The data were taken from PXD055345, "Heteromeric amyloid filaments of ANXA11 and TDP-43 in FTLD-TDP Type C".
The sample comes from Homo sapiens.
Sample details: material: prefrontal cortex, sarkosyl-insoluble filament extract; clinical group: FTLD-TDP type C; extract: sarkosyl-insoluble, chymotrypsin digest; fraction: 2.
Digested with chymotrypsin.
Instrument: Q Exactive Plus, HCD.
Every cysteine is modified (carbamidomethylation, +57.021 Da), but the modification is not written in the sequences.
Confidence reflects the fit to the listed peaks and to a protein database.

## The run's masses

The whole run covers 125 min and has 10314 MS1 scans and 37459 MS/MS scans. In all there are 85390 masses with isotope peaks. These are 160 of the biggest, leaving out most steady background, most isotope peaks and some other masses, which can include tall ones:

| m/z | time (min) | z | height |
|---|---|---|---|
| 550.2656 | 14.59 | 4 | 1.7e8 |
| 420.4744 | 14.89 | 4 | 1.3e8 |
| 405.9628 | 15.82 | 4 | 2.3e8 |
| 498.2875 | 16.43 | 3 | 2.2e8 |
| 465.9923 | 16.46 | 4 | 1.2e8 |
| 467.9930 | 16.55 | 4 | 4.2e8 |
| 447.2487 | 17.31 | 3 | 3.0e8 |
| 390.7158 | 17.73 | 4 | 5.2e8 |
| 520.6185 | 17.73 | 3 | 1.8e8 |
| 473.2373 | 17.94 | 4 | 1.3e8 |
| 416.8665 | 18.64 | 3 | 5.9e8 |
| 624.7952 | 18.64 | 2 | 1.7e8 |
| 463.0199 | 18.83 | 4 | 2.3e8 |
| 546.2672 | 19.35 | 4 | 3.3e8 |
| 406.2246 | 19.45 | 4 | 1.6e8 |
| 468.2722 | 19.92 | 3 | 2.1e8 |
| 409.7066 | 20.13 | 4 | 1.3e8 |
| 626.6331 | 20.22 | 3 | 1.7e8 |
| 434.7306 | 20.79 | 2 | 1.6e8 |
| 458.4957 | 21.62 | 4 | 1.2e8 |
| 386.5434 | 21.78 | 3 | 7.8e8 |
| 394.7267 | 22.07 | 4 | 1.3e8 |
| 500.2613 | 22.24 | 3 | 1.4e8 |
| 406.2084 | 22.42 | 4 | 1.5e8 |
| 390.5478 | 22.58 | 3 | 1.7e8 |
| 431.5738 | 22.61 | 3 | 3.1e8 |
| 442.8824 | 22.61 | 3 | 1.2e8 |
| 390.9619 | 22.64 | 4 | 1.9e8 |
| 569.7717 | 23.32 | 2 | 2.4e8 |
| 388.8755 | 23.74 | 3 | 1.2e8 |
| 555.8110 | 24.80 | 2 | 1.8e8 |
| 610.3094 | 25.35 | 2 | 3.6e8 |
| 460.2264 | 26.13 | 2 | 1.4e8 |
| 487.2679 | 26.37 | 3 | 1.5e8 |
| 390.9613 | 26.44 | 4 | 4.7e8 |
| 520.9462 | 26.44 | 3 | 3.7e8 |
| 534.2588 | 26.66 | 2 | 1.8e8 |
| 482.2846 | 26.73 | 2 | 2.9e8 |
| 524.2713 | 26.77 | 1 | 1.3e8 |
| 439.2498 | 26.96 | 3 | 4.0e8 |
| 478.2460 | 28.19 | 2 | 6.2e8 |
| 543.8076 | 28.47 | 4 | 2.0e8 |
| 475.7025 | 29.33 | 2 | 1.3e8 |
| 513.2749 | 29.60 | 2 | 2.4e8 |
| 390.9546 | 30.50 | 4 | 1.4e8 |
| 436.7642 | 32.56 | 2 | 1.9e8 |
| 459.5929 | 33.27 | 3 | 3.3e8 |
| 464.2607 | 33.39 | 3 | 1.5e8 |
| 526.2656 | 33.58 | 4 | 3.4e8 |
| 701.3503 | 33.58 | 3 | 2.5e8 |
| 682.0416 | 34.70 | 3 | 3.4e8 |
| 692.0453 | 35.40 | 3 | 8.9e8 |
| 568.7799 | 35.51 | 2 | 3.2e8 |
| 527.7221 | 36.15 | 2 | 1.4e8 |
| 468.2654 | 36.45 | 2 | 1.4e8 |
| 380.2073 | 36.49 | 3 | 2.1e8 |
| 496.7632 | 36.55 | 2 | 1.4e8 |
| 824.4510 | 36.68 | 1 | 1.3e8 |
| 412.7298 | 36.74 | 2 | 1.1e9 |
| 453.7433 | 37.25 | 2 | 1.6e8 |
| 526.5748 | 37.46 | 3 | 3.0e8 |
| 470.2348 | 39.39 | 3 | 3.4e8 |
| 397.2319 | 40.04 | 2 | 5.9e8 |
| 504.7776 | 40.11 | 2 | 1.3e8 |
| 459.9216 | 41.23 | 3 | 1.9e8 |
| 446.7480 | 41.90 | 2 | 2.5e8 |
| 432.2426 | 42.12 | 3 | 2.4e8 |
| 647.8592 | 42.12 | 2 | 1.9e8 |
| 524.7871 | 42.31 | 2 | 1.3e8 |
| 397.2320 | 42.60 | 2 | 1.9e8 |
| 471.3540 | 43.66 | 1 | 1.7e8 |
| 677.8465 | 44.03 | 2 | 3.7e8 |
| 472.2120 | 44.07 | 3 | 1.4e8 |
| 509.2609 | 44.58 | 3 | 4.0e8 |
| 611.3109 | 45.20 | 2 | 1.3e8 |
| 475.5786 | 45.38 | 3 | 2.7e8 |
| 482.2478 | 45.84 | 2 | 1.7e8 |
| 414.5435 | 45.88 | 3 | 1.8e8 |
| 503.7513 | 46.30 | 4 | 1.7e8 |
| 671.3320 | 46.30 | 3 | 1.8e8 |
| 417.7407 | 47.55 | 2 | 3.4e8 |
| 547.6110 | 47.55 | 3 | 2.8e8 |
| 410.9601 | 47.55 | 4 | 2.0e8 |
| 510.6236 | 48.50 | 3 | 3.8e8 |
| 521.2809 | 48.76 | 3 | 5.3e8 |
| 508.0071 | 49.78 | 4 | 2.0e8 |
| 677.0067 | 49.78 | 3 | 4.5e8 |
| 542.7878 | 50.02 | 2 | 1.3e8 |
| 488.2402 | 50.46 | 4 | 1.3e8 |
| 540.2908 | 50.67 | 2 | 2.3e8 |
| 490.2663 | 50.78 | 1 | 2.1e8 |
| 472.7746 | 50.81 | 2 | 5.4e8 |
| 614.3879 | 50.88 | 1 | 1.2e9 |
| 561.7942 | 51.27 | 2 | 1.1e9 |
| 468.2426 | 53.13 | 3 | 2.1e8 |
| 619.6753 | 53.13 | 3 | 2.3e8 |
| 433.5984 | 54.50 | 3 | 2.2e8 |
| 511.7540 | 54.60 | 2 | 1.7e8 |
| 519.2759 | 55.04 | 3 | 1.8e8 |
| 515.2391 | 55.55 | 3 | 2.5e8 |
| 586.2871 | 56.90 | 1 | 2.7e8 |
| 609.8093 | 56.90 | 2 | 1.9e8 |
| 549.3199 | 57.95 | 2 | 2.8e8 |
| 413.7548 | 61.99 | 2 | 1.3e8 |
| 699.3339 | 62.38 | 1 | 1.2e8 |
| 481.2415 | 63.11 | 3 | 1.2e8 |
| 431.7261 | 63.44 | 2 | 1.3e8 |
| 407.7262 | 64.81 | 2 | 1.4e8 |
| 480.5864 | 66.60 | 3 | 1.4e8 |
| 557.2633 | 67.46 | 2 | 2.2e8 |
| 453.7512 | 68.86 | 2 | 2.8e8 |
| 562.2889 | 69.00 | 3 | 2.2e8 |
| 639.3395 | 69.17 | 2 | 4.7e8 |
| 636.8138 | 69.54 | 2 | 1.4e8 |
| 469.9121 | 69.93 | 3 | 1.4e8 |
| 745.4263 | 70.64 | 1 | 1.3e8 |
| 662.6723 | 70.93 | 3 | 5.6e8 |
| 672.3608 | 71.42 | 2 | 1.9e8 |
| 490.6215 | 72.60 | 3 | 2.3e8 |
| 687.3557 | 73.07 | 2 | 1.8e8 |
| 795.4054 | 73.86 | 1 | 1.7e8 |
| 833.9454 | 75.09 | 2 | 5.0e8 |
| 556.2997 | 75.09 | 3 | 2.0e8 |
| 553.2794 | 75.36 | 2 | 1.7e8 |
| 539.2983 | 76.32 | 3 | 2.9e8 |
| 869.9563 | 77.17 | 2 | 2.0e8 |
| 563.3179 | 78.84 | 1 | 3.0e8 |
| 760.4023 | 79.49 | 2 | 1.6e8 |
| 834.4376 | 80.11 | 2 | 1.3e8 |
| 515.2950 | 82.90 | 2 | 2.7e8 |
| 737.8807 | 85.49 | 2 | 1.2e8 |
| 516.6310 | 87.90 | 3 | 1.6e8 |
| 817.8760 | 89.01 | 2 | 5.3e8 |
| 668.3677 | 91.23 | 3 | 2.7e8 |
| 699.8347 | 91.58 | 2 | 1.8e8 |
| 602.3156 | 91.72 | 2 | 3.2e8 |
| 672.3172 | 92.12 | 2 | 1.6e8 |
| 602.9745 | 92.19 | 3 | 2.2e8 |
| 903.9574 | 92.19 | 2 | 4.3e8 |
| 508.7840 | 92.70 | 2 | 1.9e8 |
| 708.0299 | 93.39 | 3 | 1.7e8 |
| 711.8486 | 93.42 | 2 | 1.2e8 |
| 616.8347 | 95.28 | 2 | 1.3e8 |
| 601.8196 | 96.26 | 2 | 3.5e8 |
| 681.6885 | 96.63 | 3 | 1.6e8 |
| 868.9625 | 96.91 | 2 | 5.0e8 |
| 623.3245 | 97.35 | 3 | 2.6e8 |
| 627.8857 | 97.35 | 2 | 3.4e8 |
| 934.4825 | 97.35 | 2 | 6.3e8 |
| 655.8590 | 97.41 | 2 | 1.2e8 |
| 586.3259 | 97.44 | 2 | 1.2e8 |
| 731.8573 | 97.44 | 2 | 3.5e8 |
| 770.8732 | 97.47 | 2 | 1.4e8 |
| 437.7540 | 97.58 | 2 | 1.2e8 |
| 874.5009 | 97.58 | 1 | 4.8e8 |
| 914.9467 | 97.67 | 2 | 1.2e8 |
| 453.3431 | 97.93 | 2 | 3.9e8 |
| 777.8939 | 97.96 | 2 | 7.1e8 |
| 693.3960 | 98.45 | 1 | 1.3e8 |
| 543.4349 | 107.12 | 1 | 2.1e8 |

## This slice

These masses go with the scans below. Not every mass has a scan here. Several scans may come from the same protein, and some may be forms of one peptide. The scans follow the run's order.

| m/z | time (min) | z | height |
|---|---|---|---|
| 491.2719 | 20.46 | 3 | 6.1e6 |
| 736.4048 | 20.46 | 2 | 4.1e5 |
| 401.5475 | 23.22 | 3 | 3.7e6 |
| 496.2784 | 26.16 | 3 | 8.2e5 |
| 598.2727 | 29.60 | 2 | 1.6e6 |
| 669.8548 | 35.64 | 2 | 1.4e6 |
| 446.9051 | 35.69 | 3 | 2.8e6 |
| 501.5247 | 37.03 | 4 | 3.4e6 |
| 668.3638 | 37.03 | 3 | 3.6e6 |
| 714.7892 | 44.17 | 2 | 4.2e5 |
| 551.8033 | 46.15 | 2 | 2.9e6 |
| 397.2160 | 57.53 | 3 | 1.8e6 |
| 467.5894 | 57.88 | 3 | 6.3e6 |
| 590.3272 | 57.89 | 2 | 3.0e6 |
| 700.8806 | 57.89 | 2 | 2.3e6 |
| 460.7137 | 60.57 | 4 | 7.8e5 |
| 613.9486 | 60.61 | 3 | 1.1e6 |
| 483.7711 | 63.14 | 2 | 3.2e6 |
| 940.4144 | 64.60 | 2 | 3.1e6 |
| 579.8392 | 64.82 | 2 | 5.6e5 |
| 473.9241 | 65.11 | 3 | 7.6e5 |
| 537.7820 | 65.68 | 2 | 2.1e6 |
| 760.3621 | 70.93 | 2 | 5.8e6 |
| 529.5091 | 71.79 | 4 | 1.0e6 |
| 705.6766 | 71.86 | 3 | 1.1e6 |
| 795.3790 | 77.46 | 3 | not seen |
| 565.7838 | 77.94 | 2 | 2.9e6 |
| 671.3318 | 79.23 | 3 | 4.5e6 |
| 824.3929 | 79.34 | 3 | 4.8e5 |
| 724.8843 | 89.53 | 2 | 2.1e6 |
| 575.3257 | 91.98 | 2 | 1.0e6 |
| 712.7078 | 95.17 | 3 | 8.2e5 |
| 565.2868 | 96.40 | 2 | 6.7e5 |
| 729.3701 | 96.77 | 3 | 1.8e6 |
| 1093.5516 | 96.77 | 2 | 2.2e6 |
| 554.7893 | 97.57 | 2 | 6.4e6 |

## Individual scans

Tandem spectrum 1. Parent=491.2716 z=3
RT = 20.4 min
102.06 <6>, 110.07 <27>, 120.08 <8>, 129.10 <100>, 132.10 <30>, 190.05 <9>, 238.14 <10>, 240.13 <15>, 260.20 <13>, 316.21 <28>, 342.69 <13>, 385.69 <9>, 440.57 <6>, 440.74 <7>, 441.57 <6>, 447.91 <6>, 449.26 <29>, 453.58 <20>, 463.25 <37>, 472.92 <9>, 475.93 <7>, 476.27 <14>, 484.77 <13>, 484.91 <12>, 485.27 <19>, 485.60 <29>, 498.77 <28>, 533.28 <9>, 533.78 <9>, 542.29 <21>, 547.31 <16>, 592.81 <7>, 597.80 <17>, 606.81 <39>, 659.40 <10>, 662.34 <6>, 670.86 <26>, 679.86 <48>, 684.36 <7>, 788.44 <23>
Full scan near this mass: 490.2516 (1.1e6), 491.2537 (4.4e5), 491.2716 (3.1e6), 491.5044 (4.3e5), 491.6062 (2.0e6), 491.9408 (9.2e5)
What it could be:
#1 KRQFVEHASEKL (prob. 99%)
Annotation:
Imm-E 102.06
Imm-H 110.07
Imm-F 120.08
y1 132.10
y2 260.20
y6²⁺ 342.69
b7²⁺ 463.25
y4 476.27
parent-H2O³⁺ 485.27
parent-NH3³⁺ 485.60
b8²⁺ 498.77
b9-H2O²⁺ 533.28
b9-NH3²⁺ 533.78
b9²⁺ 542.29
y5 547.31
b10-H2O²⁺ 597.80
b10²⁺ 606.81
b5 659.40
b11-NH3²⁺ 662.34
b11²⁺ 670.86
y6 684.36
b6 788.44

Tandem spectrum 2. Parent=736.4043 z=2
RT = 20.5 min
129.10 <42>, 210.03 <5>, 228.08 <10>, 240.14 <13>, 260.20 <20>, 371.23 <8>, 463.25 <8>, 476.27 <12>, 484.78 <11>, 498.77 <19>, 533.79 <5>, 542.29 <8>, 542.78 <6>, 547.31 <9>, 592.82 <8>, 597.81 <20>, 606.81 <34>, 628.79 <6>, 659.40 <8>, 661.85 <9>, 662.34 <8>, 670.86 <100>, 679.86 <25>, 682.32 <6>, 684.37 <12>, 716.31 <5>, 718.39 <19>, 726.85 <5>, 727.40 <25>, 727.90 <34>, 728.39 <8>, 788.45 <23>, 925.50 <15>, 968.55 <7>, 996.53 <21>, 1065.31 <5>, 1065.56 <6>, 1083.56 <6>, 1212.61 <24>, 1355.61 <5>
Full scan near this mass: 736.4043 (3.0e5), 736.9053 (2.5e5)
The same neutral mass as scan 1, at another charge and at about the same time. The peaks in common include that scan's b8²⁺, b9²⁺, b10²⁺, b11²⁺, y2, y4, y5 and y6.
What it could be:
#1 KRQFVEHASEKL (prob. 99%)
Annotation:
y2 260.20
y3-H2O 371.23
b7²⁺ 463.25
y4 476.27
b8²⁺ 498.77
b9²⁺ 542.29
y5 547.31
b10-H2O²⁺ 597.81
b10²⁺ 606.81
b5 659.40
b11-H2O²⁺ 661.85
b11-NH3²⁺ 662.34
b11²⁺ 670.86
y6 684.37
parent-H2O²⁺ 727.40
parent-H2O²⁺ M+1 727.90
b6 788.45
b7 925.50
a8 968.55
b8 996.53
b9-H2O 1065.56
b10 1212.61

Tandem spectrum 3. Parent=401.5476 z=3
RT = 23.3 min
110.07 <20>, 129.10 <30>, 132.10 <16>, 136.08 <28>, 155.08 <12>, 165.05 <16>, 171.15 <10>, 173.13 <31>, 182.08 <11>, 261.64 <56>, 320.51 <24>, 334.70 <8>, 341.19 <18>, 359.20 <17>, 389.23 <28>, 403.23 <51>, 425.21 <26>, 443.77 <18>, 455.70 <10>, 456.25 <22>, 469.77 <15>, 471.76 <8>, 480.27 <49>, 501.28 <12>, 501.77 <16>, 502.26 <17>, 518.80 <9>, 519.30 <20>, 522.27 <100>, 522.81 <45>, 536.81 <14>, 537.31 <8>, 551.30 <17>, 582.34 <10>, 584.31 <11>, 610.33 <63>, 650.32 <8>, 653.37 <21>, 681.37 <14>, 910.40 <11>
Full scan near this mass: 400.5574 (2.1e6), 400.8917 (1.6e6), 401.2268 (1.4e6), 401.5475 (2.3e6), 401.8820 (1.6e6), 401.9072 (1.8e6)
What it could be:
#1 LRGEPGAPSRY (prob. 99%)
Annotation:
Imm-Y 136.08
y1 182.08
y4²⁺ 261.64
b7²⁺ 341.19
y3 425.21
b4 456.25
y4 522.27
a6 582.34
b6 610.33
y6 650.32
a7 653.37
b7 681.37

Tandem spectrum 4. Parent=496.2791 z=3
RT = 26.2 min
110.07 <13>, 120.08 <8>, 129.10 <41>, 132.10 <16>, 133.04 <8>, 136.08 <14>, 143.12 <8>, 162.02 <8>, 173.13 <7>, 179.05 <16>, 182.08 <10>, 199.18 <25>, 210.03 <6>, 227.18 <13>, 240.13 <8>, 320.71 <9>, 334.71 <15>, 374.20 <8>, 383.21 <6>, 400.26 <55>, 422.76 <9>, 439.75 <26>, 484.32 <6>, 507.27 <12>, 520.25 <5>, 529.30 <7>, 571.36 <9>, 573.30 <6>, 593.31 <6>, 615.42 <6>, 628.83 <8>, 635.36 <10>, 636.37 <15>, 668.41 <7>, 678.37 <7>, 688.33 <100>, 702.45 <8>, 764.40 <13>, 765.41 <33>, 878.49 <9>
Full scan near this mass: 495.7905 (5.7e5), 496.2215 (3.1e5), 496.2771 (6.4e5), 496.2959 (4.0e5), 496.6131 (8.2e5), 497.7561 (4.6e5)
What it could be:
#1 SLRSEDPSGKKAVL (prob. 99%)
Annotation:
y1 132.10
a2 173.13
y8²⁺ 400.26
b5 573.30
b11²⁺ 593.31
y6 615.42
b12²⁺ 628.83
b13²⁺ 678.37
b6 688.33
y7 702.45

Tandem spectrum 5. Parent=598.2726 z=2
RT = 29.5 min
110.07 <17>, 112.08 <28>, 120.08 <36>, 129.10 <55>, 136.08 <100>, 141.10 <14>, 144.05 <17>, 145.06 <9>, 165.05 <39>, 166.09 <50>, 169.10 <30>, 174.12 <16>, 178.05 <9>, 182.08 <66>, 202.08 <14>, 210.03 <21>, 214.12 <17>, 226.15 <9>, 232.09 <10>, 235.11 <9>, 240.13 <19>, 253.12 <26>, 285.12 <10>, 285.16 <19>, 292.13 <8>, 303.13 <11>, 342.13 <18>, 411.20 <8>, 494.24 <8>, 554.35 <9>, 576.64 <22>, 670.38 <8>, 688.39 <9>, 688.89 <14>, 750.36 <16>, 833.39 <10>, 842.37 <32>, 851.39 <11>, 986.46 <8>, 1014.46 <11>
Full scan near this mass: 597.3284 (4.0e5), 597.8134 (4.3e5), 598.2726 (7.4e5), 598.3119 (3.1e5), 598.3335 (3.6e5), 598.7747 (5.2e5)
What it could be:
#1 VNSPHTASGYY (prob. 90%)
Annotation:
Imm-H 110.07
Imm-Y 136.08
y1 182.08
b2 214.12
internal PHTAS 494.24
b9-H2O 833.39
b9 851.39
b10 1014.46

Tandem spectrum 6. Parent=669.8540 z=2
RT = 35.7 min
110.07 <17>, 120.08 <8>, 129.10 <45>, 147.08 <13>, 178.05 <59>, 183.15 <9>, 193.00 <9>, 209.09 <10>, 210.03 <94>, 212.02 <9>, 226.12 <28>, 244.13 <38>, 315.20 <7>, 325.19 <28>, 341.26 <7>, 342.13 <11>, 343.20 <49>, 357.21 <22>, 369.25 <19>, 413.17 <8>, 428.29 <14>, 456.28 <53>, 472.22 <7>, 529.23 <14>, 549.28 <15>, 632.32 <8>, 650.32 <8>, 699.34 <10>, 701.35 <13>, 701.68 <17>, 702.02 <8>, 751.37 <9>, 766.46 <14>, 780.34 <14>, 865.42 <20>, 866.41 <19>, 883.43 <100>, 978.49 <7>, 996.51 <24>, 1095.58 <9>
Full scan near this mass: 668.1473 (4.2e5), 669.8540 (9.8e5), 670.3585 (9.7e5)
What it could be:
#1 DKVLPSGIGHTTN (prob. 99%)
Annotation:
Imm-H 110.07
b2-H2O 226.12
b2 244.13
a3 315.20
b3-H2O 325.19
internal KVL 341.26
b3 343.20
a4 428.29
b4 456.28
y4 472.22
y5 529.23
internal PSGIGH 549.28
y7 699.34
y9-H2O 865.42
y9-NH3 866.41
y9 883.43
y10-H2O 978.49
y10 996.51
y11 1095.58

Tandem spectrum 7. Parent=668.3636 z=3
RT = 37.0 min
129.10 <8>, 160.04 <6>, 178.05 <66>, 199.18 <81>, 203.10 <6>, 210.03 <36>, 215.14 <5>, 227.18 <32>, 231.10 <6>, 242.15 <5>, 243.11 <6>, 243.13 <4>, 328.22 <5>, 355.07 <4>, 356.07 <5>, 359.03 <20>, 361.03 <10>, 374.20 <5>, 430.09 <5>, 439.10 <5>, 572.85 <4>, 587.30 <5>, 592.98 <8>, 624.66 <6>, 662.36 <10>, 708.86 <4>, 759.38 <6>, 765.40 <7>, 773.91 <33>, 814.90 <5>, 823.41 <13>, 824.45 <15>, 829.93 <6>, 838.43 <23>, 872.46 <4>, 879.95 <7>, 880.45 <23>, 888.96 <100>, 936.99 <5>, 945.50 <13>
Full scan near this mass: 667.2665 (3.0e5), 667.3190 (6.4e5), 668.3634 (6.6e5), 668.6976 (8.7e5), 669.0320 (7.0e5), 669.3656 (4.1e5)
What it could be:
#1 LLTEGSEEKRSAKTVNQL (prob. 90%)
Annotation:
a2 199.18
internal TE-CO 203.10
internal LT 215.14
b2 227.18
internal TE 231.10
y2-H2O 242.15
internal NQ 243.11
y2-NH3 243.13
b3 328.22
y3 374.20
y10²⁺ 572.85
y16³⁺ 592.98
parent-H2O³⁺ 662.36
y14-NH3²⁺ 765.40
y14²⁺ 773.91
y15-NH3²⁺ 829.93
y15²⁺ 838.43
b16²⁺ 872.46
y16-H2O²⁺ 879.95
y16-NH3²⁺ 880.45
y16²⁺ 888.96
y17-NH3²⁺ 936.99
y17²⁺ 945.50

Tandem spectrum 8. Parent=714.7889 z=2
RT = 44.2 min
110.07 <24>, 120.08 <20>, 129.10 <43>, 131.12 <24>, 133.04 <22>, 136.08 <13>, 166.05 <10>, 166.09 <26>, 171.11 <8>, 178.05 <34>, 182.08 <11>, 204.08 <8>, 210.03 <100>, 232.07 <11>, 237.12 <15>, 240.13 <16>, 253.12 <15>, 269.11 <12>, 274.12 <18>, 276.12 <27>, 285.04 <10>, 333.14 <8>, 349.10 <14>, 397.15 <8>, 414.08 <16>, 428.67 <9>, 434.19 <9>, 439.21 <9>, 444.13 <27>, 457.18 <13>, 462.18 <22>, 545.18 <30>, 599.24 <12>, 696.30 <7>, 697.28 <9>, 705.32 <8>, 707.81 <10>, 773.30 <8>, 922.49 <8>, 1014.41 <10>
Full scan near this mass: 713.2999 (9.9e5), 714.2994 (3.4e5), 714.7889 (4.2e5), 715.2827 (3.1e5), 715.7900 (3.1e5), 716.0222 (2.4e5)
What it could be:
#1 HMVACSSTGTCAF (prob. 99%)
Annotation:
Imm-H 110.07
Imm-F 120.08
Imm-C(cam) 133.04
y1 166.09
y2 237.12
b2 269.11
internal SST 276.12
internal SSTG 333.14
y3 397.15
b8-H2O²⁺ 428.67
b4 439.21
b9-H2O²⁺ 457.18
internal MVAC 462.18
b5 599.24
b7 773.30
b10-H2O 1014.41

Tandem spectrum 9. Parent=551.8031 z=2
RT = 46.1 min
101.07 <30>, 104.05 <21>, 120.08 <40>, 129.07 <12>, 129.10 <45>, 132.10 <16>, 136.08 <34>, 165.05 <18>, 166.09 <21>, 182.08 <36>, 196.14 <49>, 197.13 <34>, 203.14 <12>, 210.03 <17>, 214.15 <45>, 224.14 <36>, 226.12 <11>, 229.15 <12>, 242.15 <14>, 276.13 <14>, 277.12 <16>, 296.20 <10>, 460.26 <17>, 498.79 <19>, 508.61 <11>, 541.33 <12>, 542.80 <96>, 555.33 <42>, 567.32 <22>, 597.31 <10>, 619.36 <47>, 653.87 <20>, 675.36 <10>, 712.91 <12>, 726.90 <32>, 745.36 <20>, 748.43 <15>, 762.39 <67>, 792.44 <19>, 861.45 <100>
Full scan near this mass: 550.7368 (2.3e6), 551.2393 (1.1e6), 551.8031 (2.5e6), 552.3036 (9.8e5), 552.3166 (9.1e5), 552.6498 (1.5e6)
What it could be:
#1 QLVSRPQQF (prob. 99%)
Annotation:
a1 101.07
Imm-F 120.08
y1 166.09
a2 214.15
b2-H2O 224.14
internal PQ 226.12
b2 242.15
y2-H2O 276.13
y2-NH3 277.12
b8-H2O²⁺ 460.26
parent-H2O²⁺ 542.80
b5-NH3 567.32
y5 675.36
y6-NH3 745.36
y6 762.39
b7-NH3 792.44
y7 861.45

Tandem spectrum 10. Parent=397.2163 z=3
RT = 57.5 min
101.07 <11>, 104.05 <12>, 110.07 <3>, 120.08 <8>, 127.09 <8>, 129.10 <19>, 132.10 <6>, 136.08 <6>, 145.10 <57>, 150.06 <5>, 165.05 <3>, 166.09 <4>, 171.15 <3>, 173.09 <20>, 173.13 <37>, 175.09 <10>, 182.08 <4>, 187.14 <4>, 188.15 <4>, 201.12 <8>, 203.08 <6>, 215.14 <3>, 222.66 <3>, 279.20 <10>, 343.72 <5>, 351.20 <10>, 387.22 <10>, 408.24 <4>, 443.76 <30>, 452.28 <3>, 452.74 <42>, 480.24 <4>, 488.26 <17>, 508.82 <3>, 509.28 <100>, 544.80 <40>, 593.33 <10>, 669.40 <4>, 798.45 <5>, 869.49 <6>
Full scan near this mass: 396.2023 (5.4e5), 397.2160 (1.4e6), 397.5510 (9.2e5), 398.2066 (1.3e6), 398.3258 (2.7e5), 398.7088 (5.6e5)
What it could be:
#1 TAMAEEIRRL (prob. 99%)
Annotation:
Imm-M 104.05
y1 132.10
a2 145.10
b2 173.09
internal AM-CO 175.09
internal AM 203.08
y3²⁺ 222.66
y4²⁺ 279.20
y5²⁺ 343.72
y6²⁺ 408.24
y7²⁺ 443.76
y8²⁺ 509.28
y9²⁺ 544.80
y5-NH3 669.40
y6-NH3 798.45
y7-NH3 869.49

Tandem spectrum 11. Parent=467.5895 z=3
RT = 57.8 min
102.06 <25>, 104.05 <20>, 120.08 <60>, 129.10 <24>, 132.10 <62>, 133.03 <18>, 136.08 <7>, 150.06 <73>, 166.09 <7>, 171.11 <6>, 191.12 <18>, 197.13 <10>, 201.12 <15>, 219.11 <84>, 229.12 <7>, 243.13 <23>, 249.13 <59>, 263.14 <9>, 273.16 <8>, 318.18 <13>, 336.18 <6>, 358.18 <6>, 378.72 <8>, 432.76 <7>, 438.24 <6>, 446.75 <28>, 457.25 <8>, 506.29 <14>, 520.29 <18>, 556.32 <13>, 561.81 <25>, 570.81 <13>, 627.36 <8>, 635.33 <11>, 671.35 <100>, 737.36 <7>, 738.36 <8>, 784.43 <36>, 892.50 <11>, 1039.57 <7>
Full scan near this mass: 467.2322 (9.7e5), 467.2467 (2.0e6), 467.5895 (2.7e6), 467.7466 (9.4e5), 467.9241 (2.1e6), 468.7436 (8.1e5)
What it could be:
#1 KVERNPPAFTEL (prob. 90%)
Annotation:
Imm-E 102.06
Imm-F 120.08
y1 132.10
y2-H2O 243.13
b8-NH3²⁺ 438.24
b8²⁺ 446.75
b9²⁺ 520.29
b10-H2O²⁺ 561.81
b10²⁺ 570.81
b5 627.36
b11²⁺ 635.33
b8 892.50
b9 1039.57

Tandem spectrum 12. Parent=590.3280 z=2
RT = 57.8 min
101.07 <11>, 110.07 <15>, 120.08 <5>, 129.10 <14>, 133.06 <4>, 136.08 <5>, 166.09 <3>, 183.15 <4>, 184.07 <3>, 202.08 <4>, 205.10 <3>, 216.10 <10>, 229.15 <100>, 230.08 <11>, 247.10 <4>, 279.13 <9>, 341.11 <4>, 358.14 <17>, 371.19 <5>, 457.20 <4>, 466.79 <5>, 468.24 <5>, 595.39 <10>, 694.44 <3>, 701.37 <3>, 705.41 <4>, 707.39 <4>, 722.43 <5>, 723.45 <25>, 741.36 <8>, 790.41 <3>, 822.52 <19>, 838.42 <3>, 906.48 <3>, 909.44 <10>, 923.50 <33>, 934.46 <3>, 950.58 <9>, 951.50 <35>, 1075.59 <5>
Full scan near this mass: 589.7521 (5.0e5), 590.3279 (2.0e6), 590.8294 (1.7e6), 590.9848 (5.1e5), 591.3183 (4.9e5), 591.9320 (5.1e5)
What it could be:
#1 NDQVQRPIPL (prob. 99%)
Annotation:
Imm-Q 101.07
a2 202.08
y2 229.15
b2 230.08
b3-NH3 341.11
b3 358.14
b6²⁺ 371.19
b4 457.20
y5 595.39
y6 723.45
b6 741.36
y7 822.52
b7 838.42
a8 923.50
b8-NH3 934.46
y8 950.58
b8 951.50

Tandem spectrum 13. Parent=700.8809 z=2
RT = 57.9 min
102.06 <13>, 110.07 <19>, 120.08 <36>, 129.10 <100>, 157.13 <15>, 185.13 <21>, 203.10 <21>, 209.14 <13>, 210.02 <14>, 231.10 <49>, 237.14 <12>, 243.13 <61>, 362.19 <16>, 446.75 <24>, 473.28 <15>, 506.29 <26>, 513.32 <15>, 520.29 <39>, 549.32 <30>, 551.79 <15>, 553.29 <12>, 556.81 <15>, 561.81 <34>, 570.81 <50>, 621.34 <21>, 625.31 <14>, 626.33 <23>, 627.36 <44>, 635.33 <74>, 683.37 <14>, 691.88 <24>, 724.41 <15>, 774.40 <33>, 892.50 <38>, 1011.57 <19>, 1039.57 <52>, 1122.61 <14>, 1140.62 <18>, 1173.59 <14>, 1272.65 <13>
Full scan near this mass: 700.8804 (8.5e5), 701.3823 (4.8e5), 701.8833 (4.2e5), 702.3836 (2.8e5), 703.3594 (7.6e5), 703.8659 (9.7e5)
Same neutral mass as scan 11, at another charge and at about the same time. The peaks in common include scan 11's b5, b8, b8²⁺, b9, b9²⁺, b10²⁺ and b11²⁺.
What it could be:
#1 KVERNPPAFTEL (prob. 99%)
Annotation:
Imm-E 102.06
Imm-F 120.08
internal TE-CO 203.10
internal TE 231.10
y2-H2O 243.13
y3 362.19
b8²⁺ 446.75
b4 513.32
b9²⁺ 520.29
b10-H2O²⁺ 561.81
b10²⁺ 570.81
b11-H2O²⁺ 626.33
b5 627.36
b11²⁺ 635.33
parent-H2O²⁺ 691.88
b6 724.41
y7 774.40
b8 892.50
a9 1011.57
b9 1039.57
b10-H2O 1122.61
b10 1140.62
y10 1173.59
y11 1272.65

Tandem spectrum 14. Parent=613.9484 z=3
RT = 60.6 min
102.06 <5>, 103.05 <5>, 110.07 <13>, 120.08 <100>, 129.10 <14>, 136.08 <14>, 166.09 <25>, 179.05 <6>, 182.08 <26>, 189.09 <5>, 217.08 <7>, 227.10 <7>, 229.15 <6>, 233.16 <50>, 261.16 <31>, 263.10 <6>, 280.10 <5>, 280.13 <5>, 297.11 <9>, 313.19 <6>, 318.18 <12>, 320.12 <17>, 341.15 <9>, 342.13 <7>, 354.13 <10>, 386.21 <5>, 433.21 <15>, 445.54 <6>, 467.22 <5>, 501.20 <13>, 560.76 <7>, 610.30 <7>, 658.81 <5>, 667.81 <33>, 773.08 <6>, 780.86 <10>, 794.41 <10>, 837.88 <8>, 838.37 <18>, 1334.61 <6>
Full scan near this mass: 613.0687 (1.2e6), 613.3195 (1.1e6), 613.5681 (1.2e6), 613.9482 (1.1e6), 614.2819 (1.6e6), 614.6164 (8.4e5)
What it could be:
#1 SELHCDKLHVDPENF (prob. 99%)
Annotation:
Imm-E 102.06
Imm-H 110.07
Imm-F 120.08
y1 166.09
a2 189.09
b2 217.08
internal PE 227.10
y2-NH3 263.10
y2 280.13
internal PEN 341.15
internal DPE 342.13
b4 467.22
b9²⁺ 560.76
b10²⁺ 610.30
b11-H2O²⁺ 658.81
b11²⁺ 667.81
b13²⁺ 780.86
b14²⁺ 837.88
b11 1334.61

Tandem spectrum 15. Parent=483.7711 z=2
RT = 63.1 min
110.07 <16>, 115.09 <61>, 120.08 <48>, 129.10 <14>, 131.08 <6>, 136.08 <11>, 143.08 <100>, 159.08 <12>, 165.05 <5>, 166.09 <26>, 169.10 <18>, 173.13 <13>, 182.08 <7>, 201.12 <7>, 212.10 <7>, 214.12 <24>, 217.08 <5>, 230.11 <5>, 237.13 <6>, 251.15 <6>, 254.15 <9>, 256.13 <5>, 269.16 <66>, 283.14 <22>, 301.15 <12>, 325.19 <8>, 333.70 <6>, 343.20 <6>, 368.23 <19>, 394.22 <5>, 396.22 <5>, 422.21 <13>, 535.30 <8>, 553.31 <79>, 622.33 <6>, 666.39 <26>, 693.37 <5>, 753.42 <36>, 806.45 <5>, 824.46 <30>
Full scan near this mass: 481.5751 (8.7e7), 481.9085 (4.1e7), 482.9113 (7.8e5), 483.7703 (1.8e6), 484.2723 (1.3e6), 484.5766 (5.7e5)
What it could be:
#1 AAASIGQVHL (prob. 99%)
Annotation:
Imm-H 110.07
a2 115.09
internal AS-CO 131.08
b2 143.08
internal AS 159.08
internal SI-CO 173.13
internal SI 201.12
internal AAS-H2O 212.10
b3 214.12
internal AAS 230.11
internal VH 237.13
y2-H2O 251.15
y2 269.16
b4-H2O 283.14
b4 301.15
y6-NH3²⁺ 325.19
y6²⁺ 333.70
y3 368.23
b5-H2O 396.22
internal GQVH 422.21
y5 553.31
y6 666.39
y7 753.42
y8-H2O 806.45
y8 824.46

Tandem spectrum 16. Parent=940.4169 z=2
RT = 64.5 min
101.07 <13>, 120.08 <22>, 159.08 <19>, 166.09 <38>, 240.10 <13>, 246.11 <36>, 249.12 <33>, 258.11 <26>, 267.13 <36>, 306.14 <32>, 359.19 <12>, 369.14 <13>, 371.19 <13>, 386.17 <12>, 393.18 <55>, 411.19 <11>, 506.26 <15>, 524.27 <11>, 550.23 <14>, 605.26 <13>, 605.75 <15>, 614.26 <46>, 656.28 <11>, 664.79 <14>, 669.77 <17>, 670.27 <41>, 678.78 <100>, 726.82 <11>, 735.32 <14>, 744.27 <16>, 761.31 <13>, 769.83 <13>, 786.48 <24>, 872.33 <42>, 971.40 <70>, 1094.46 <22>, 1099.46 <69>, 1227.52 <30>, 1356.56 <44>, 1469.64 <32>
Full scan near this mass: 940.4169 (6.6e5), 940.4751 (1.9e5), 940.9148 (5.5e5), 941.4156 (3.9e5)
What it could be:
#1 TGSNCSHQVQQELSGTF (prob. 99%)
Annotation:
Imm-Q 101.07
Imm-F 120.08
b2 159.08
y1 166.09
internal QE-H2O 240.10
b3 246.11
y2-H2O 249.12
internal QE 258.11
y2 267.13
y3-H2O 306.14
internal LSGT 359.19
internal QEL 371.19
internal QQE 386.17
y4-H2O 393.18
y4 411.19
y5-H2O 506.26
y5 524.27
b10²⁺ 550.23
b11-H2O²⁺ 605.26
b11-NH3²⁺ 605.75
b11²⁺ 614.26
b12-H2O²⁺ 669.77
b12-NH3²⁺ 670.27
b12²⁺ 678.78
b13-NH3²⁺ 726.82
b13²⁺ 735.32
b7 744.27
b14-H2O²⁺ 769.83
b8 872.33
b9 971.40
b10 1099.46
b11 1227.52
b12 1356.56
b13 1469.64

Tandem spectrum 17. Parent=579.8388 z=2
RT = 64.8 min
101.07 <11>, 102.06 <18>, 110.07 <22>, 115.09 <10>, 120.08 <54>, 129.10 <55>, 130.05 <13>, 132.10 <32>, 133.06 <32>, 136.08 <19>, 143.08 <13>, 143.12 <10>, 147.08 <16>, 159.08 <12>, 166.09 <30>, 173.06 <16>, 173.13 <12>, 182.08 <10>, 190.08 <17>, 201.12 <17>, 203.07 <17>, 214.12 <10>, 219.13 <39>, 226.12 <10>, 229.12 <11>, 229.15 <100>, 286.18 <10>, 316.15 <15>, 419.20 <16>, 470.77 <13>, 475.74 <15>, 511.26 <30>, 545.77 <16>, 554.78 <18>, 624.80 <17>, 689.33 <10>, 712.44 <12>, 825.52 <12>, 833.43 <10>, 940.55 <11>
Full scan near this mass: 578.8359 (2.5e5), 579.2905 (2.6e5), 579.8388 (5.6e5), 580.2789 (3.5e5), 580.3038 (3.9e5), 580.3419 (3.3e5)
What it could be:
#1 NKKIEVLDSL (prob. 75%)
#2 KGLLSNVIDSL (prob. 10%)
The fragments do not clearly separate these candidates.
Annotation under the best match:
Imm-E 102.06
y1 132.10
y2-H2O 201.12
y2 219.13
b2-NH3 226.12
y3-H2O 316.15
b8²⁺ 470.77
b6 712.44
b7 825.52
b8 940.55

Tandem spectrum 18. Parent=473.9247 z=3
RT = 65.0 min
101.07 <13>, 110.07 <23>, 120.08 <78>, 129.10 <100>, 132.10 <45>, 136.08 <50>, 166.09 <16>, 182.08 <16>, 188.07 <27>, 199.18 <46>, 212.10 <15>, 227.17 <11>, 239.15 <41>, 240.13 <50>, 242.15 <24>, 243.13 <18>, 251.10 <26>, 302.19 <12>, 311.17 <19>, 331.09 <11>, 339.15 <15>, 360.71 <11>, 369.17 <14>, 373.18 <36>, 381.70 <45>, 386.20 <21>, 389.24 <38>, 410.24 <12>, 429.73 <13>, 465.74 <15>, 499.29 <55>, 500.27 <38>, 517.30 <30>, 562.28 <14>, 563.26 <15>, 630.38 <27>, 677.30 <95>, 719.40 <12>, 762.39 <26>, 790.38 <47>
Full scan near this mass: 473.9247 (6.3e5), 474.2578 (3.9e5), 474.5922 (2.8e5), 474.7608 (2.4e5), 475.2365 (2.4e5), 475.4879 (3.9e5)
What it could be:
#1 DYRQNLIQKEL (prob. 99%)
Annotation:
Imm-Q 101.07
y1 132.10
Imm-Y 136.08
internal LI-CO 199.18
internal LI 227.17
internal IQ 242.15
y2-H2O 243.13
a2 251.10
b5²⁺ 339.15
internal QKE 386.20
y3 389.24
y4-H2O 499.29
y4-NH3 500.27
y4 517.30
internal YRQN 562.28
b4 563.26
y5 630.38
b5 677.30
a6 762.39
b6 790.38

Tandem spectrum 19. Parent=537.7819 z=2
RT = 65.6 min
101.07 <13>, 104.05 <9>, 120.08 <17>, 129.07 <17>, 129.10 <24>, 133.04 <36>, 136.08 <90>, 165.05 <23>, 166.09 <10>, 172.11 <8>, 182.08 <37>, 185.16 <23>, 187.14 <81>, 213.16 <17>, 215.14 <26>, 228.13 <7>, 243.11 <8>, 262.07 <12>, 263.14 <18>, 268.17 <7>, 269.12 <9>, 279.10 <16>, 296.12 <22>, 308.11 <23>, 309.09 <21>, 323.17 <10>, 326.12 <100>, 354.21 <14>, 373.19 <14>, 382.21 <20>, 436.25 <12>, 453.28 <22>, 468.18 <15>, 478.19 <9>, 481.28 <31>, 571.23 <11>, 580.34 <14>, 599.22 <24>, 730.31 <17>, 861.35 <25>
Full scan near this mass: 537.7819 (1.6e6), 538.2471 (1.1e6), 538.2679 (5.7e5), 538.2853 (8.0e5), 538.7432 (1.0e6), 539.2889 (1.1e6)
What it could be:
#1 VGGPGLVAGANY (prob. 90%)
Annotation:
a2 129.10
Imm-Y 136.08
y1 182.08
internal VAG 228.13
internal GAN 243.11
internal PGL 268.17
internal GGPG 269.12
y2-NH3 279.10
y2 296.12
a6 453.28
y5-NH3 478.19
b6 481.28
b7 580.34

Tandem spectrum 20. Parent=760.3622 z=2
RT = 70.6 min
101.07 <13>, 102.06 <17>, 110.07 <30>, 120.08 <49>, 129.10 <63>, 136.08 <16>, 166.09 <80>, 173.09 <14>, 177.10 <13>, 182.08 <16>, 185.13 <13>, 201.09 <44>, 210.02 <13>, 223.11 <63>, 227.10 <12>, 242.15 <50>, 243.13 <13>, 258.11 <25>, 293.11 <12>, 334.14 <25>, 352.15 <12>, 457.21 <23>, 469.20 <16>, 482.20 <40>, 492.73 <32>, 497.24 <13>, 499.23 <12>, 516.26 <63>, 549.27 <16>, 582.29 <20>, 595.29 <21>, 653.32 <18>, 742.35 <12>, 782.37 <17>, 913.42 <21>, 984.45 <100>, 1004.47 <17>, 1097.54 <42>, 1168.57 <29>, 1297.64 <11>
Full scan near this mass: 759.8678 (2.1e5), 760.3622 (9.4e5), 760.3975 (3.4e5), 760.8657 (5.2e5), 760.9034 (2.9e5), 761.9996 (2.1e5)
What it could be:
#1 KAQGMPEGGGALAEGF (prob. 99%)
Annotation:
Imm-Q 101.07
Imm-E 102.06
Imm-F 120.08
y1 166.09
internal AE-CO 173.09
internal AL 185.13
internal AE 201.09
y2 223.11
internal PE 227.10
internal GAL 242.15
internal AEG 258.11
y3-H2O 334.14
y3 352.15
b10²⁺ 457.21
internal PEGGGA 469.20
b11²⁺ 492.73
b5-NH3 499.23
b5 516.26
b12²⁺ 549.27
b7 742.35
b10 913.42
b11 984.45
y11 1004.47
b12 1097.54
b13 1168.57

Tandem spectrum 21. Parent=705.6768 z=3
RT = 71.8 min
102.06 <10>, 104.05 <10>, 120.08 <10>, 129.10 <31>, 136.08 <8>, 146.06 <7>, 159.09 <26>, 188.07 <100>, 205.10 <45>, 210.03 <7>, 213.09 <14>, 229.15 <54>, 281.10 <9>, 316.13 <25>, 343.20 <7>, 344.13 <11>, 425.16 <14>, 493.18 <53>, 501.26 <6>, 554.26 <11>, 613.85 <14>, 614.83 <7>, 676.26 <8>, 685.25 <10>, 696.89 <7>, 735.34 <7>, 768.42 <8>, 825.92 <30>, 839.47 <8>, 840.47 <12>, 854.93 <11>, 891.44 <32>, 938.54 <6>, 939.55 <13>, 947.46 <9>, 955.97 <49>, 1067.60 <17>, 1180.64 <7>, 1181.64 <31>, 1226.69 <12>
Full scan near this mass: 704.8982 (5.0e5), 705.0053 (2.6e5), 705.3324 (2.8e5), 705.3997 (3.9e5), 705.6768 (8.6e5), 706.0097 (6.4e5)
What it could be:
#1 SDVGKRKVEINPPDDMEW (prob. 90%)
Annotation:
Imm-E 102.06
Imm-M 104.05
Imm-W 159.09
y1 205.10
y2-H2O 316.13
internal PPDD 425.16
b11²⁺ 613.85
internal PPDDME 685.25
b15²⁺ 825.92
b16²⁺ 891.44
b17²⁺ 955.97
b11 1226.69

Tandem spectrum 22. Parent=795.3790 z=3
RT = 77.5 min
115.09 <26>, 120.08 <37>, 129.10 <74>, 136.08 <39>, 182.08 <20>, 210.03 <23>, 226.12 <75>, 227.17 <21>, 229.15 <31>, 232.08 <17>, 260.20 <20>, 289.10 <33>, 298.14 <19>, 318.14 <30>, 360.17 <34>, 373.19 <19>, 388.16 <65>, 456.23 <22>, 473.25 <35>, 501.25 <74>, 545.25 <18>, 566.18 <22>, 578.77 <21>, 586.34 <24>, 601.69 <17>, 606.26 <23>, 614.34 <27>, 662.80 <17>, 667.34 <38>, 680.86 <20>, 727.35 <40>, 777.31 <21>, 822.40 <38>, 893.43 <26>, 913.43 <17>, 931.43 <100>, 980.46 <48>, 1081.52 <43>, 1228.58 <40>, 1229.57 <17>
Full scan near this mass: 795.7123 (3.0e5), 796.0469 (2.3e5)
What it could be:
#1 SKEKEDDVPQFTSAGENFDKL (prob. 90%)
Annotation:
Imm-F 120.08
y2 260.20
internal PQF 373.19
b10²⁺ 578.77
y13²⁺ 727.35
y7 822.40
y8 893.43
b8-H2O 913.43
b8 931.43
y9 980.46
y10 1081.52
y11 1228.58

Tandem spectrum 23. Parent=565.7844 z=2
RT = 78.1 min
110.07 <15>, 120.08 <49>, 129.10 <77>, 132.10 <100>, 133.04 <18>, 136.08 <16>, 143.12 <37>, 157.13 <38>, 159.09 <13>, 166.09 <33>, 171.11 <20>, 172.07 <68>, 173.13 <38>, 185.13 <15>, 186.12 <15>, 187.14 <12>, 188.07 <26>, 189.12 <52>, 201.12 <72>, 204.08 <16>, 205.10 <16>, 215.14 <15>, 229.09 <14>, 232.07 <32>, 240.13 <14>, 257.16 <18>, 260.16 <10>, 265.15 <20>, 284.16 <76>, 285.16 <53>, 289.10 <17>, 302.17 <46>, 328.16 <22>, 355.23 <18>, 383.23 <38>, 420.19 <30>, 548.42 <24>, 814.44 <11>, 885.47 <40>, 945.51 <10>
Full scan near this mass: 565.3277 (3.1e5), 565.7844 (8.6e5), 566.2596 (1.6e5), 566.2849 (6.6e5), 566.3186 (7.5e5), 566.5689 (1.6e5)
What it could be:
#1 GNIVNNVCAGL (prob. 99%)
Annotation:
y1 132.10
Imm-C(cam) 133.04
y2-H2O 171.11
b2 172.07
y2 189.12
a3 257.16
y3 260.16
b3 285.16
internal CAG 289.10
internal VNN 328.16
y4 420.19

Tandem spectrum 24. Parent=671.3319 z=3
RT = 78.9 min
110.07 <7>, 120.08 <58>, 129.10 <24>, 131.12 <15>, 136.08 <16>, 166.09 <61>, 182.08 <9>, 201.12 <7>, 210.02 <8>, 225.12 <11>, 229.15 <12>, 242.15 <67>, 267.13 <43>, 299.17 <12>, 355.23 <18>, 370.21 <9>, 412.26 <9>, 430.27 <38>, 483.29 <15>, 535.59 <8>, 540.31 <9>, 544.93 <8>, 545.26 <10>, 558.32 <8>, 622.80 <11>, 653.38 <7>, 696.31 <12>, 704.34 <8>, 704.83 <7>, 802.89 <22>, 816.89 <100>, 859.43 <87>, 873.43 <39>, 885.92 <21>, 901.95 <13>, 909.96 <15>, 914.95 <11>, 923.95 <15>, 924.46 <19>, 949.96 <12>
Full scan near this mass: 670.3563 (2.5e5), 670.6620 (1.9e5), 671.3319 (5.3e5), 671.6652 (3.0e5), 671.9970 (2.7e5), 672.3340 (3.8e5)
What it could be:
#1 LQCCREVAARYPQITF (prob. 90%)
Annotation:
Imm-F 120.08
Imm-Y 136.08
y1 166.09
b2-NH3 225.12
b2 242.15
y2 267.13
b10²⁺ 622.80
b11²⁺ 704.34
b13²⁺ 816.89
b14²⁺ 873.43
y14²⁺ 885.92
b15-H2O²⁺ 914.95
b15²⁺ 923.95
b15²⁺ M+1 924.46
y15²⁺ 949.96

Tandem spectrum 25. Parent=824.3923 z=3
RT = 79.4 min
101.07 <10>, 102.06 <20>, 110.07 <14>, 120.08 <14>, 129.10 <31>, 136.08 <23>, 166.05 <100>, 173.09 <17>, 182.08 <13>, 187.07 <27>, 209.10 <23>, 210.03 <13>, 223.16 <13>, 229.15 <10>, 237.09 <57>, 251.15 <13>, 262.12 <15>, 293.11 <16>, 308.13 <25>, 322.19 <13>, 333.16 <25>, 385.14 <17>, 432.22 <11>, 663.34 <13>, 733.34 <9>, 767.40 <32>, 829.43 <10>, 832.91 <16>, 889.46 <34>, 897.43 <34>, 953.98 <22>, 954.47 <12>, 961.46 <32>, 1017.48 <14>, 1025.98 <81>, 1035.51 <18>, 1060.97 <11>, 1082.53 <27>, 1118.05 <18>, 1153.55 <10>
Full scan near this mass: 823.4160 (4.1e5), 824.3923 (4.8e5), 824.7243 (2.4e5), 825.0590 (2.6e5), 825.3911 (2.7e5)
What it could be:
#1 AHLCQQVDVTRENLEQEIAAM[Oxidation] (prob. 90%)
Annotation:
Imm-Q 101.07
Imm-E 102.06
Imm-H 110.07
y1 166.05
y2-CH4SO 173.09
b2 209.10
internal HL-CO 223.16
y2 237.09
internal HL 251.15
y3 308.13
b3 322.19
b14²⁺ 832.91
b15²⁺ 897.43
b16²⁺ 961.46
b17-NH3²⁺ 1017.48
b17²⁺ 1025.98
b18²⁺ 1082.53
b19²⁺ 1118.05
b20²⁺ 1153.55

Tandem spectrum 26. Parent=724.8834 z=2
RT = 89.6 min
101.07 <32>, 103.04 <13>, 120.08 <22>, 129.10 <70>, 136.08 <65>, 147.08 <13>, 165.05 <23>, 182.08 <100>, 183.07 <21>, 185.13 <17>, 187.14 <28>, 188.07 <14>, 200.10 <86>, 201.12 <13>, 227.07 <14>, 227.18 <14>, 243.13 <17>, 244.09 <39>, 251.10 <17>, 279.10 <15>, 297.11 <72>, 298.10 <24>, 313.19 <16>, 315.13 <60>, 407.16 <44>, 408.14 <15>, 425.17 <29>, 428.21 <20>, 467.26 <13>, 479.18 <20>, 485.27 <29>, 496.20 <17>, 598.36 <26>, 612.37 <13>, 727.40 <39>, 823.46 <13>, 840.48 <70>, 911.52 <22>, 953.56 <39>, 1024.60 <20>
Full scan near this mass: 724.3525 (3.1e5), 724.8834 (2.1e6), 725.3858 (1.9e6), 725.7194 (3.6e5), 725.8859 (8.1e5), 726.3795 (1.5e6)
What it could be:
#1 IDKQLELLAQDY (prob. 99%)
Annotation:
Imm-Q 101.07
Imm-Y 136.08
y1 182.08
internal LA 185.13
internal AQ 200.10
a2 201.12
internal LL 227.18
internal LE 243.13
internal QD 244.09
y2-H2O 279.10
y2 297.11
internal LAQ 313.19
internal AQD 315.13
y3-H2O 407.16
y3-NH3 408.14
y3 425.17
internal LAQD 428.21
b4-H2O 467.26
y4-NH3 479.18
b4 485.27
y4 496.20
b5 598.36
b6 727.40
b7-NH3 823.46
b7 840.48
b8 953.56
b9 1024.60

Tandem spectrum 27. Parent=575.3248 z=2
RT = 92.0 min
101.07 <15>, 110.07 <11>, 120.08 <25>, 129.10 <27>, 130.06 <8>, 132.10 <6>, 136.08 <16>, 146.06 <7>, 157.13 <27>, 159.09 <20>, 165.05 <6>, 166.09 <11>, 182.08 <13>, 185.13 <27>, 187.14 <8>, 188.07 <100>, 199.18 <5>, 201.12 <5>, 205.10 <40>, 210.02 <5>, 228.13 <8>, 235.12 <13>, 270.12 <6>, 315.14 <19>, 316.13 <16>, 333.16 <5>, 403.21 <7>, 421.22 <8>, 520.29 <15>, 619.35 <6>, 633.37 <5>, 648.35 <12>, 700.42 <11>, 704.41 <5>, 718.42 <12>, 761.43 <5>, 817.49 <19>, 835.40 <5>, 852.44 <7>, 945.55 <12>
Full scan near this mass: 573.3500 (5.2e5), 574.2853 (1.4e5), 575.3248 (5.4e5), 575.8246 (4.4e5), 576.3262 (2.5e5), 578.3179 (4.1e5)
What it could be:
#1 ALLPHSVVQW (prob. 99%)
Annotation:
Imm-Q 101.07
Imm-H 110.07
a2 157.13
Imm-W 159.09
b2 185.13
y1 205.10
y2-H2O 315.14
y2-NH3 316.13
y2 333.16
internal PHSV 421.22
internal PHSVV 520.29
b6 619.35
internal PHSVVQ 648.35
b7-H2O 700.42
b7 718.42
b8 817.49
y7-NH3 835.40
y7 852.44
b9 945.55

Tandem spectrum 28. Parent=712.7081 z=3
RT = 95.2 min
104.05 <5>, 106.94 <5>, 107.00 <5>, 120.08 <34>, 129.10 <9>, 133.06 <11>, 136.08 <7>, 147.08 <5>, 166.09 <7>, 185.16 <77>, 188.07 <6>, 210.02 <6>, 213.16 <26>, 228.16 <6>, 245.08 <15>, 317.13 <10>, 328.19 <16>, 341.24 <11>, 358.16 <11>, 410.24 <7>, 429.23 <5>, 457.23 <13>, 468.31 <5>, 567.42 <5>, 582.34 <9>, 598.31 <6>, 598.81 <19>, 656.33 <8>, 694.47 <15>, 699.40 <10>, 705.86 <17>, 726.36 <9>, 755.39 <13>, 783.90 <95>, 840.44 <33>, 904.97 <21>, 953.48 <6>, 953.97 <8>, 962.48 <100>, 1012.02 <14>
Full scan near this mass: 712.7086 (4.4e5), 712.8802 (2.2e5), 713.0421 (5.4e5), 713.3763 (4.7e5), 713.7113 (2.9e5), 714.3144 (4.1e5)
What it could be:
#1 LVDELGVVDRSQAGDRIFF (prob. 99%)
Annotation:
Imm-F 120.08
y1 166.09
a2 185.16
b2 213.16
internal DE 245.08
b3 328.19
internal DEL 358.16
a4 429.23
b4 457.23
y4 582.34
y10²⁺ 598.81
y11²⁺ 656.33
y12²⁺ 705.86
y13²⁺ 755.39
y14²⁺ 783.90
y15²⁺ 840.44
y16²⁺ 904.97
y8 953.48
y17-NH3²⁺ 953.97
y17²⁺ 962.48
y18²⁺ 1012.02

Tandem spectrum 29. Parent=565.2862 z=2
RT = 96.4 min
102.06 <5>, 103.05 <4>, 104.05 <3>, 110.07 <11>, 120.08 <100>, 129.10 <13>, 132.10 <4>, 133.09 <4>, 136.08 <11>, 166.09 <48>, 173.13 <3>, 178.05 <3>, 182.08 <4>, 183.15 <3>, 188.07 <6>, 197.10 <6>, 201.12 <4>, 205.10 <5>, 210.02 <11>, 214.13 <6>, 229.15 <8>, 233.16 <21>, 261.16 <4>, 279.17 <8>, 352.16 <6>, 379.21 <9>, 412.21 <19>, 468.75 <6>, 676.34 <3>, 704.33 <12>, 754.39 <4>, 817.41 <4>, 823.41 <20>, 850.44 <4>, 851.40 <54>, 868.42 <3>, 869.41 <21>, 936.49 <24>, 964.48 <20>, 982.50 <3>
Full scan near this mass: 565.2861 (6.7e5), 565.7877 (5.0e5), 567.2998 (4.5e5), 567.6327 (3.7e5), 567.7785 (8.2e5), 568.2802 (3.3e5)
What it could be:
#1 FIDRDGFLF (prob. 50%)
#2 FLDRDGFLF (prob. 50%)
The sequence fits with Ile and with Leu.
Annotation under the best match:
Imm-F 120.08
y1 166.09
internal GF 205.10
a2 233.16
b2 261.16
y2 279.17
a6 676.34
b6 704.33
y6 754.39
a7 823.41
b7 851.40
y7 869.41
a8 936.49
b8 964.48
y8 982.50

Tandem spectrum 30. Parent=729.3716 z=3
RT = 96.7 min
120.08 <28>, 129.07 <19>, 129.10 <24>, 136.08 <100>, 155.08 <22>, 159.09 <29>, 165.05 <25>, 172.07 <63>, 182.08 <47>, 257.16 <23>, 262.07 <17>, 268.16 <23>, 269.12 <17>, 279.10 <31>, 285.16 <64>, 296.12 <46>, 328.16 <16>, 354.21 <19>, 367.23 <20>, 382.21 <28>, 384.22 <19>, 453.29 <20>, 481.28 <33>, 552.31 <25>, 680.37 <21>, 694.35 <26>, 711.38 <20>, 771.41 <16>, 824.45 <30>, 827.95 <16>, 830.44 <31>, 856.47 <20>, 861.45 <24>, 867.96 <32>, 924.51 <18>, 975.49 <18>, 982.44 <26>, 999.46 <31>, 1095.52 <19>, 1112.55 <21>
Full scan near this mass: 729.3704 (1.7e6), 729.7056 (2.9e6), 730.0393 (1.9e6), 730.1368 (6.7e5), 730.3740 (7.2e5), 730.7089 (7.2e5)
What it could be:
#1 GNIVNNVCAGLVGGPGLVAGANY (prob. 90%)
Annotation:
internal AG 129.07
Imm-Y 136.08
internal GP 155.08
b2 172.07
y1 182.08
a3 257.16
internal PGL 268.16
internal GGPG 269.12
y2-NH3 279.10
b3 285.16
y2 296.12
internal VNN 328.16
internal PGLV 367.23
b4 384.22
b7-NH3 694.35
b7 711.38
y9 861.45
y11 975.49
b10-NH3 982.44
b10 999.46
b11-NH3 1095.52
b11 1112.55

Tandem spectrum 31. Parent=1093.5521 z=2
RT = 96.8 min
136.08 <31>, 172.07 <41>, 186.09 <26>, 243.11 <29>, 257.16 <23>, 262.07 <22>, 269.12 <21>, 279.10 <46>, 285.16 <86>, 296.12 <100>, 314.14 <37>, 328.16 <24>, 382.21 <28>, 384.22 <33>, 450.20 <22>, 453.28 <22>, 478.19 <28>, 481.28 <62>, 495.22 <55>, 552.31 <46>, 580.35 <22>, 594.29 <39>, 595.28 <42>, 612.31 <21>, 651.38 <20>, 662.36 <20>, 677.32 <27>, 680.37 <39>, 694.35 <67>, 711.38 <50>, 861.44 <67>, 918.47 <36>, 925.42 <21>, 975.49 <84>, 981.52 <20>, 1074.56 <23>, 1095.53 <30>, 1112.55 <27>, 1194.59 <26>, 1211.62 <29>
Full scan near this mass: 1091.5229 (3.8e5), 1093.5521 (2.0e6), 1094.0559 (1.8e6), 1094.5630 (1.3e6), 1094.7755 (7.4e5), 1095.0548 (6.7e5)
The same neutral mass as scan 30, in a different charge state and at about the same time. Shared peaks include that scan's b2, b3, b4, b7, b11, y2, y9 and y11.
What it could be:
#1 GNIVNNVCAGLVGGPGLVAGANY (prob. 99%)
Annotation:
Imm-Y 136.08
b2 172.07
internal AN 186.09
internal GAN 243.11
a3 257.16
internal GGPG 269.12
y2-NH3 279.10
b3 285.16
y2 296.12
internal AGAN 314.14
internal VNN 328.16
b4 384.22
y5-NH3 478.19
y5 495.22
y6 594.29
b6-NH3 595.28
b6 612.31
b7-NH3 694.35
b7 711.38
y9 861.44
y10 918.47
b9-NH3 925.42
y11 975.49
y12 1074.56
b11-NH3 1095.53
b11 1112.55
b12-NH3 1194.59
b12 1211.62

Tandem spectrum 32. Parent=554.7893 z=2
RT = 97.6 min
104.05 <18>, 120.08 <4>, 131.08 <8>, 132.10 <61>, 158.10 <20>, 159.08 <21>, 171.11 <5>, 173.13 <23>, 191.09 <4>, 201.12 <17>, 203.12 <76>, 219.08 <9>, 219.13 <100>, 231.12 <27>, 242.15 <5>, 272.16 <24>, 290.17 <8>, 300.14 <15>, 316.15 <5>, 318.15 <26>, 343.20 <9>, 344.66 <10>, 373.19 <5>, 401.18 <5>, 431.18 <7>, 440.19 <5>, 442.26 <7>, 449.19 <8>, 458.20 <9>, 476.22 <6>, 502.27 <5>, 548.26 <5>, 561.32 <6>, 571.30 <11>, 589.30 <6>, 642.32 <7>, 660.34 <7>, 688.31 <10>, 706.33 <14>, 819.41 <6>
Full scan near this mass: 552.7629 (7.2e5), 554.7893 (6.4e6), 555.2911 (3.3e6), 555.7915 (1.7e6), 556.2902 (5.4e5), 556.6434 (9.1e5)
What it could be:
#1 MVSMVTGLASL (prob. 99%)
Annotation:
Imm-M 104.05
internal TG-CO 131.08
y1 132.10
internal TG 159.08
internal GL 171.11
internal SM-CO 191.09
y2-H2O 201.12
a2 203.12
internal SM 219.08
y2 219.13
b2 231.12
internal GLA 242.15
y3-H2O 272.16
y3 290.17
b3-H2O 300.14
b3 318.15
internal TGLA 343.20
b4-H2O 431.18
y5-H2O 442.26
b4 449.19
b5 548.26
y6 561.32
b7-H2O 688.31
b7 706.33
b8 819.41

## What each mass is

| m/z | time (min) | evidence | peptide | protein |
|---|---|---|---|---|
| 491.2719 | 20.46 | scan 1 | KRQFVEHASEKL | MFN2 |
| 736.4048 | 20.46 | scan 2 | KRQFVEHASEKL | MFN2 |
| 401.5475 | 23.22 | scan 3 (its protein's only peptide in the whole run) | LRGEPGAPSRY | C6orf47 (rests on one peptide) |
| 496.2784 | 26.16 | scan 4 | SLRSEDPSGKKAVL | COQ8A |
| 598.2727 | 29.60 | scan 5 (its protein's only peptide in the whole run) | VNSPHTASGYY | DIP2B (rests on one peptide) |
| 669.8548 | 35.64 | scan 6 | DKVLPSGIGHTTN | MFN2 |
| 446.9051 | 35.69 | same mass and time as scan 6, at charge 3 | DKVLPSGIGHTTN | MFN2 |
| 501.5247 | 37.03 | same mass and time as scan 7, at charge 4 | LLTEGSEEKRSAKTVNQL | MFN2 |
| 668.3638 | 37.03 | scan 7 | LLTEGSEEKRSAKTVNQL | MFN2 |
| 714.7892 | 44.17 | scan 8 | HMVACSSTGTCAF | KCTD12 |
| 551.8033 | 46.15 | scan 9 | QLVSRPQQF | IDH3G |
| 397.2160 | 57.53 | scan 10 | TAMAEEIRRL | MFN2 |
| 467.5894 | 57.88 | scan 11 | KVERNPPAFTEL | PDE12 |
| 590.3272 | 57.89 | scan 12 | NDQVQRPIPL | MFN2 |
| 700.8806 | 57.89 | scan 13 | KVERNPPAFTEL | PDE12 |
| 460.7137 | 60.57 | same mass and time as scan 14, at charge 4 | SELHCDKLHVDPENF | HBB (or a close relative) |
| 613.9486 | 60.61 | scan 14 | SELHCDKLHVDPENF | HBB (or a close relative) |
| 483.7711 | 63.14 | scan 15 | AAASIGQVHL | COQ8A |
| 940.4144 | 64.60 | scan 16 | TGSNCSHQVQQELSGTF | MFN2 |
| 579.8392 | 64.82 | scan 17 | NKKIEVLDSL (uncertain) | MFN2, if the peptide is right |
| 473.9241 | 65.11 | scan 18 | DYRQNLIQKEL | PDE12 |
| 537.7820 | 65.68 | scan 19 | VGGPGLVAGANY | IDH3G |
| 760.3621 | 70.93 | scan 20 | KAQGMPEGGGALAEGF | MFN2 |
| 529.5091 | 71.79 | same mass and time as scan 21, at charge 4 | SDVGKRKVEINPPDDMEW | SUGT1 |
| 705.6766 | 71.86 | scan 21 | SDVGKRKVEINPPDDMEW | SUGT1 |
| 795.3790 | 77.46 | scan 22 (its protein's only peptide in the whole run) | SKEKEDDVPQFTSAGENFDKL | LAP3 (rests on one peptide) |
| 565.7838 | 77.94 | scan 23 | GNIVNNVCAGL | IDH3G |
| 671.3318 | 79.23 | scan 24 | LQCCREVAARYPQITF | IDH3G |
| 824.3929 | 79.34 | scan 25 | AHLCQQVDVTRENLEQEIAAM[Oxidation] | MFN2 |
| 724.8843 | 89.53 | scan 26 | IDKQLELLAQDY | MFN2 |
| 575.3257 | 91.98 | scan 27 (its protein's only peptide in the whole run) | ALLPHSVVQW | NDUFAF3 (rests on one peptide) |
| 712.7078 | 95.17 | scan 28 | LVDELGVVDRSQAGDRIFF | MFN2 |
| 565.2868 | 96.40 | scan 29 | FIDRDGFLF (I or L uncertain) | KCTD12 (or a close relative) |
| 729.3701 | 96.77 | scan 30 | GNIVNNVCAGLVGGPGLVAGANY | IDH3G |
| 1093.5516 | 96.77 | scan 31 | GNIVNNVCAGLVGGPGLVAGANY | IDH3G |
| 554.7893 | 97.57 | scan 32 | MVSMVTGLASL | MFN2 |

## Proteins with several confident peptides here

- Scans 1, 2, 6, 7, 10, 12, 16, 20, 25, 26, 28 and 32: 11 peptides of Mitofusin-2 (MFN2, O95140). These scans cover residues 119-131, 146-163, 285-303, 316-331, 404-415, 432-441, 570-579, 600-610, 662-673 and 680-717 of its 757 residues. Scan 17 may belong here too.
- Scans 4 and 15: 2 peptides of Atypical kinase COQ8A, mitochondrial (COQ8A, Q8NI60). These scans cover residues 236-249 and 337-346 of its 647 residues.
- Scans 8 and 29: 2 peptides of BTB/POZ domain-containing protein KCTD12 (KCTD12, Q96CX2). These scans cover residues 81-89 and 290-302 of its 325 residues. 1 of the peptides could also come from a close relative.
- Scans 9, 19, 23, 24, 30 and 31: 5 peptides of Isocitrate dehydrogenase [NAD] subunit gamma, mitochondrial (IDH3G, P51553). These scans cover residues 233-248, 259-267 and 277-299 of its 393 residues.
- Scans 11, 13 and 18: 2 peptides of 2',5'-phosphodiesterase 12 (PDE12, Q6L8Q7). These scans cover residues 156-167 and 329-339 of its 609 residues.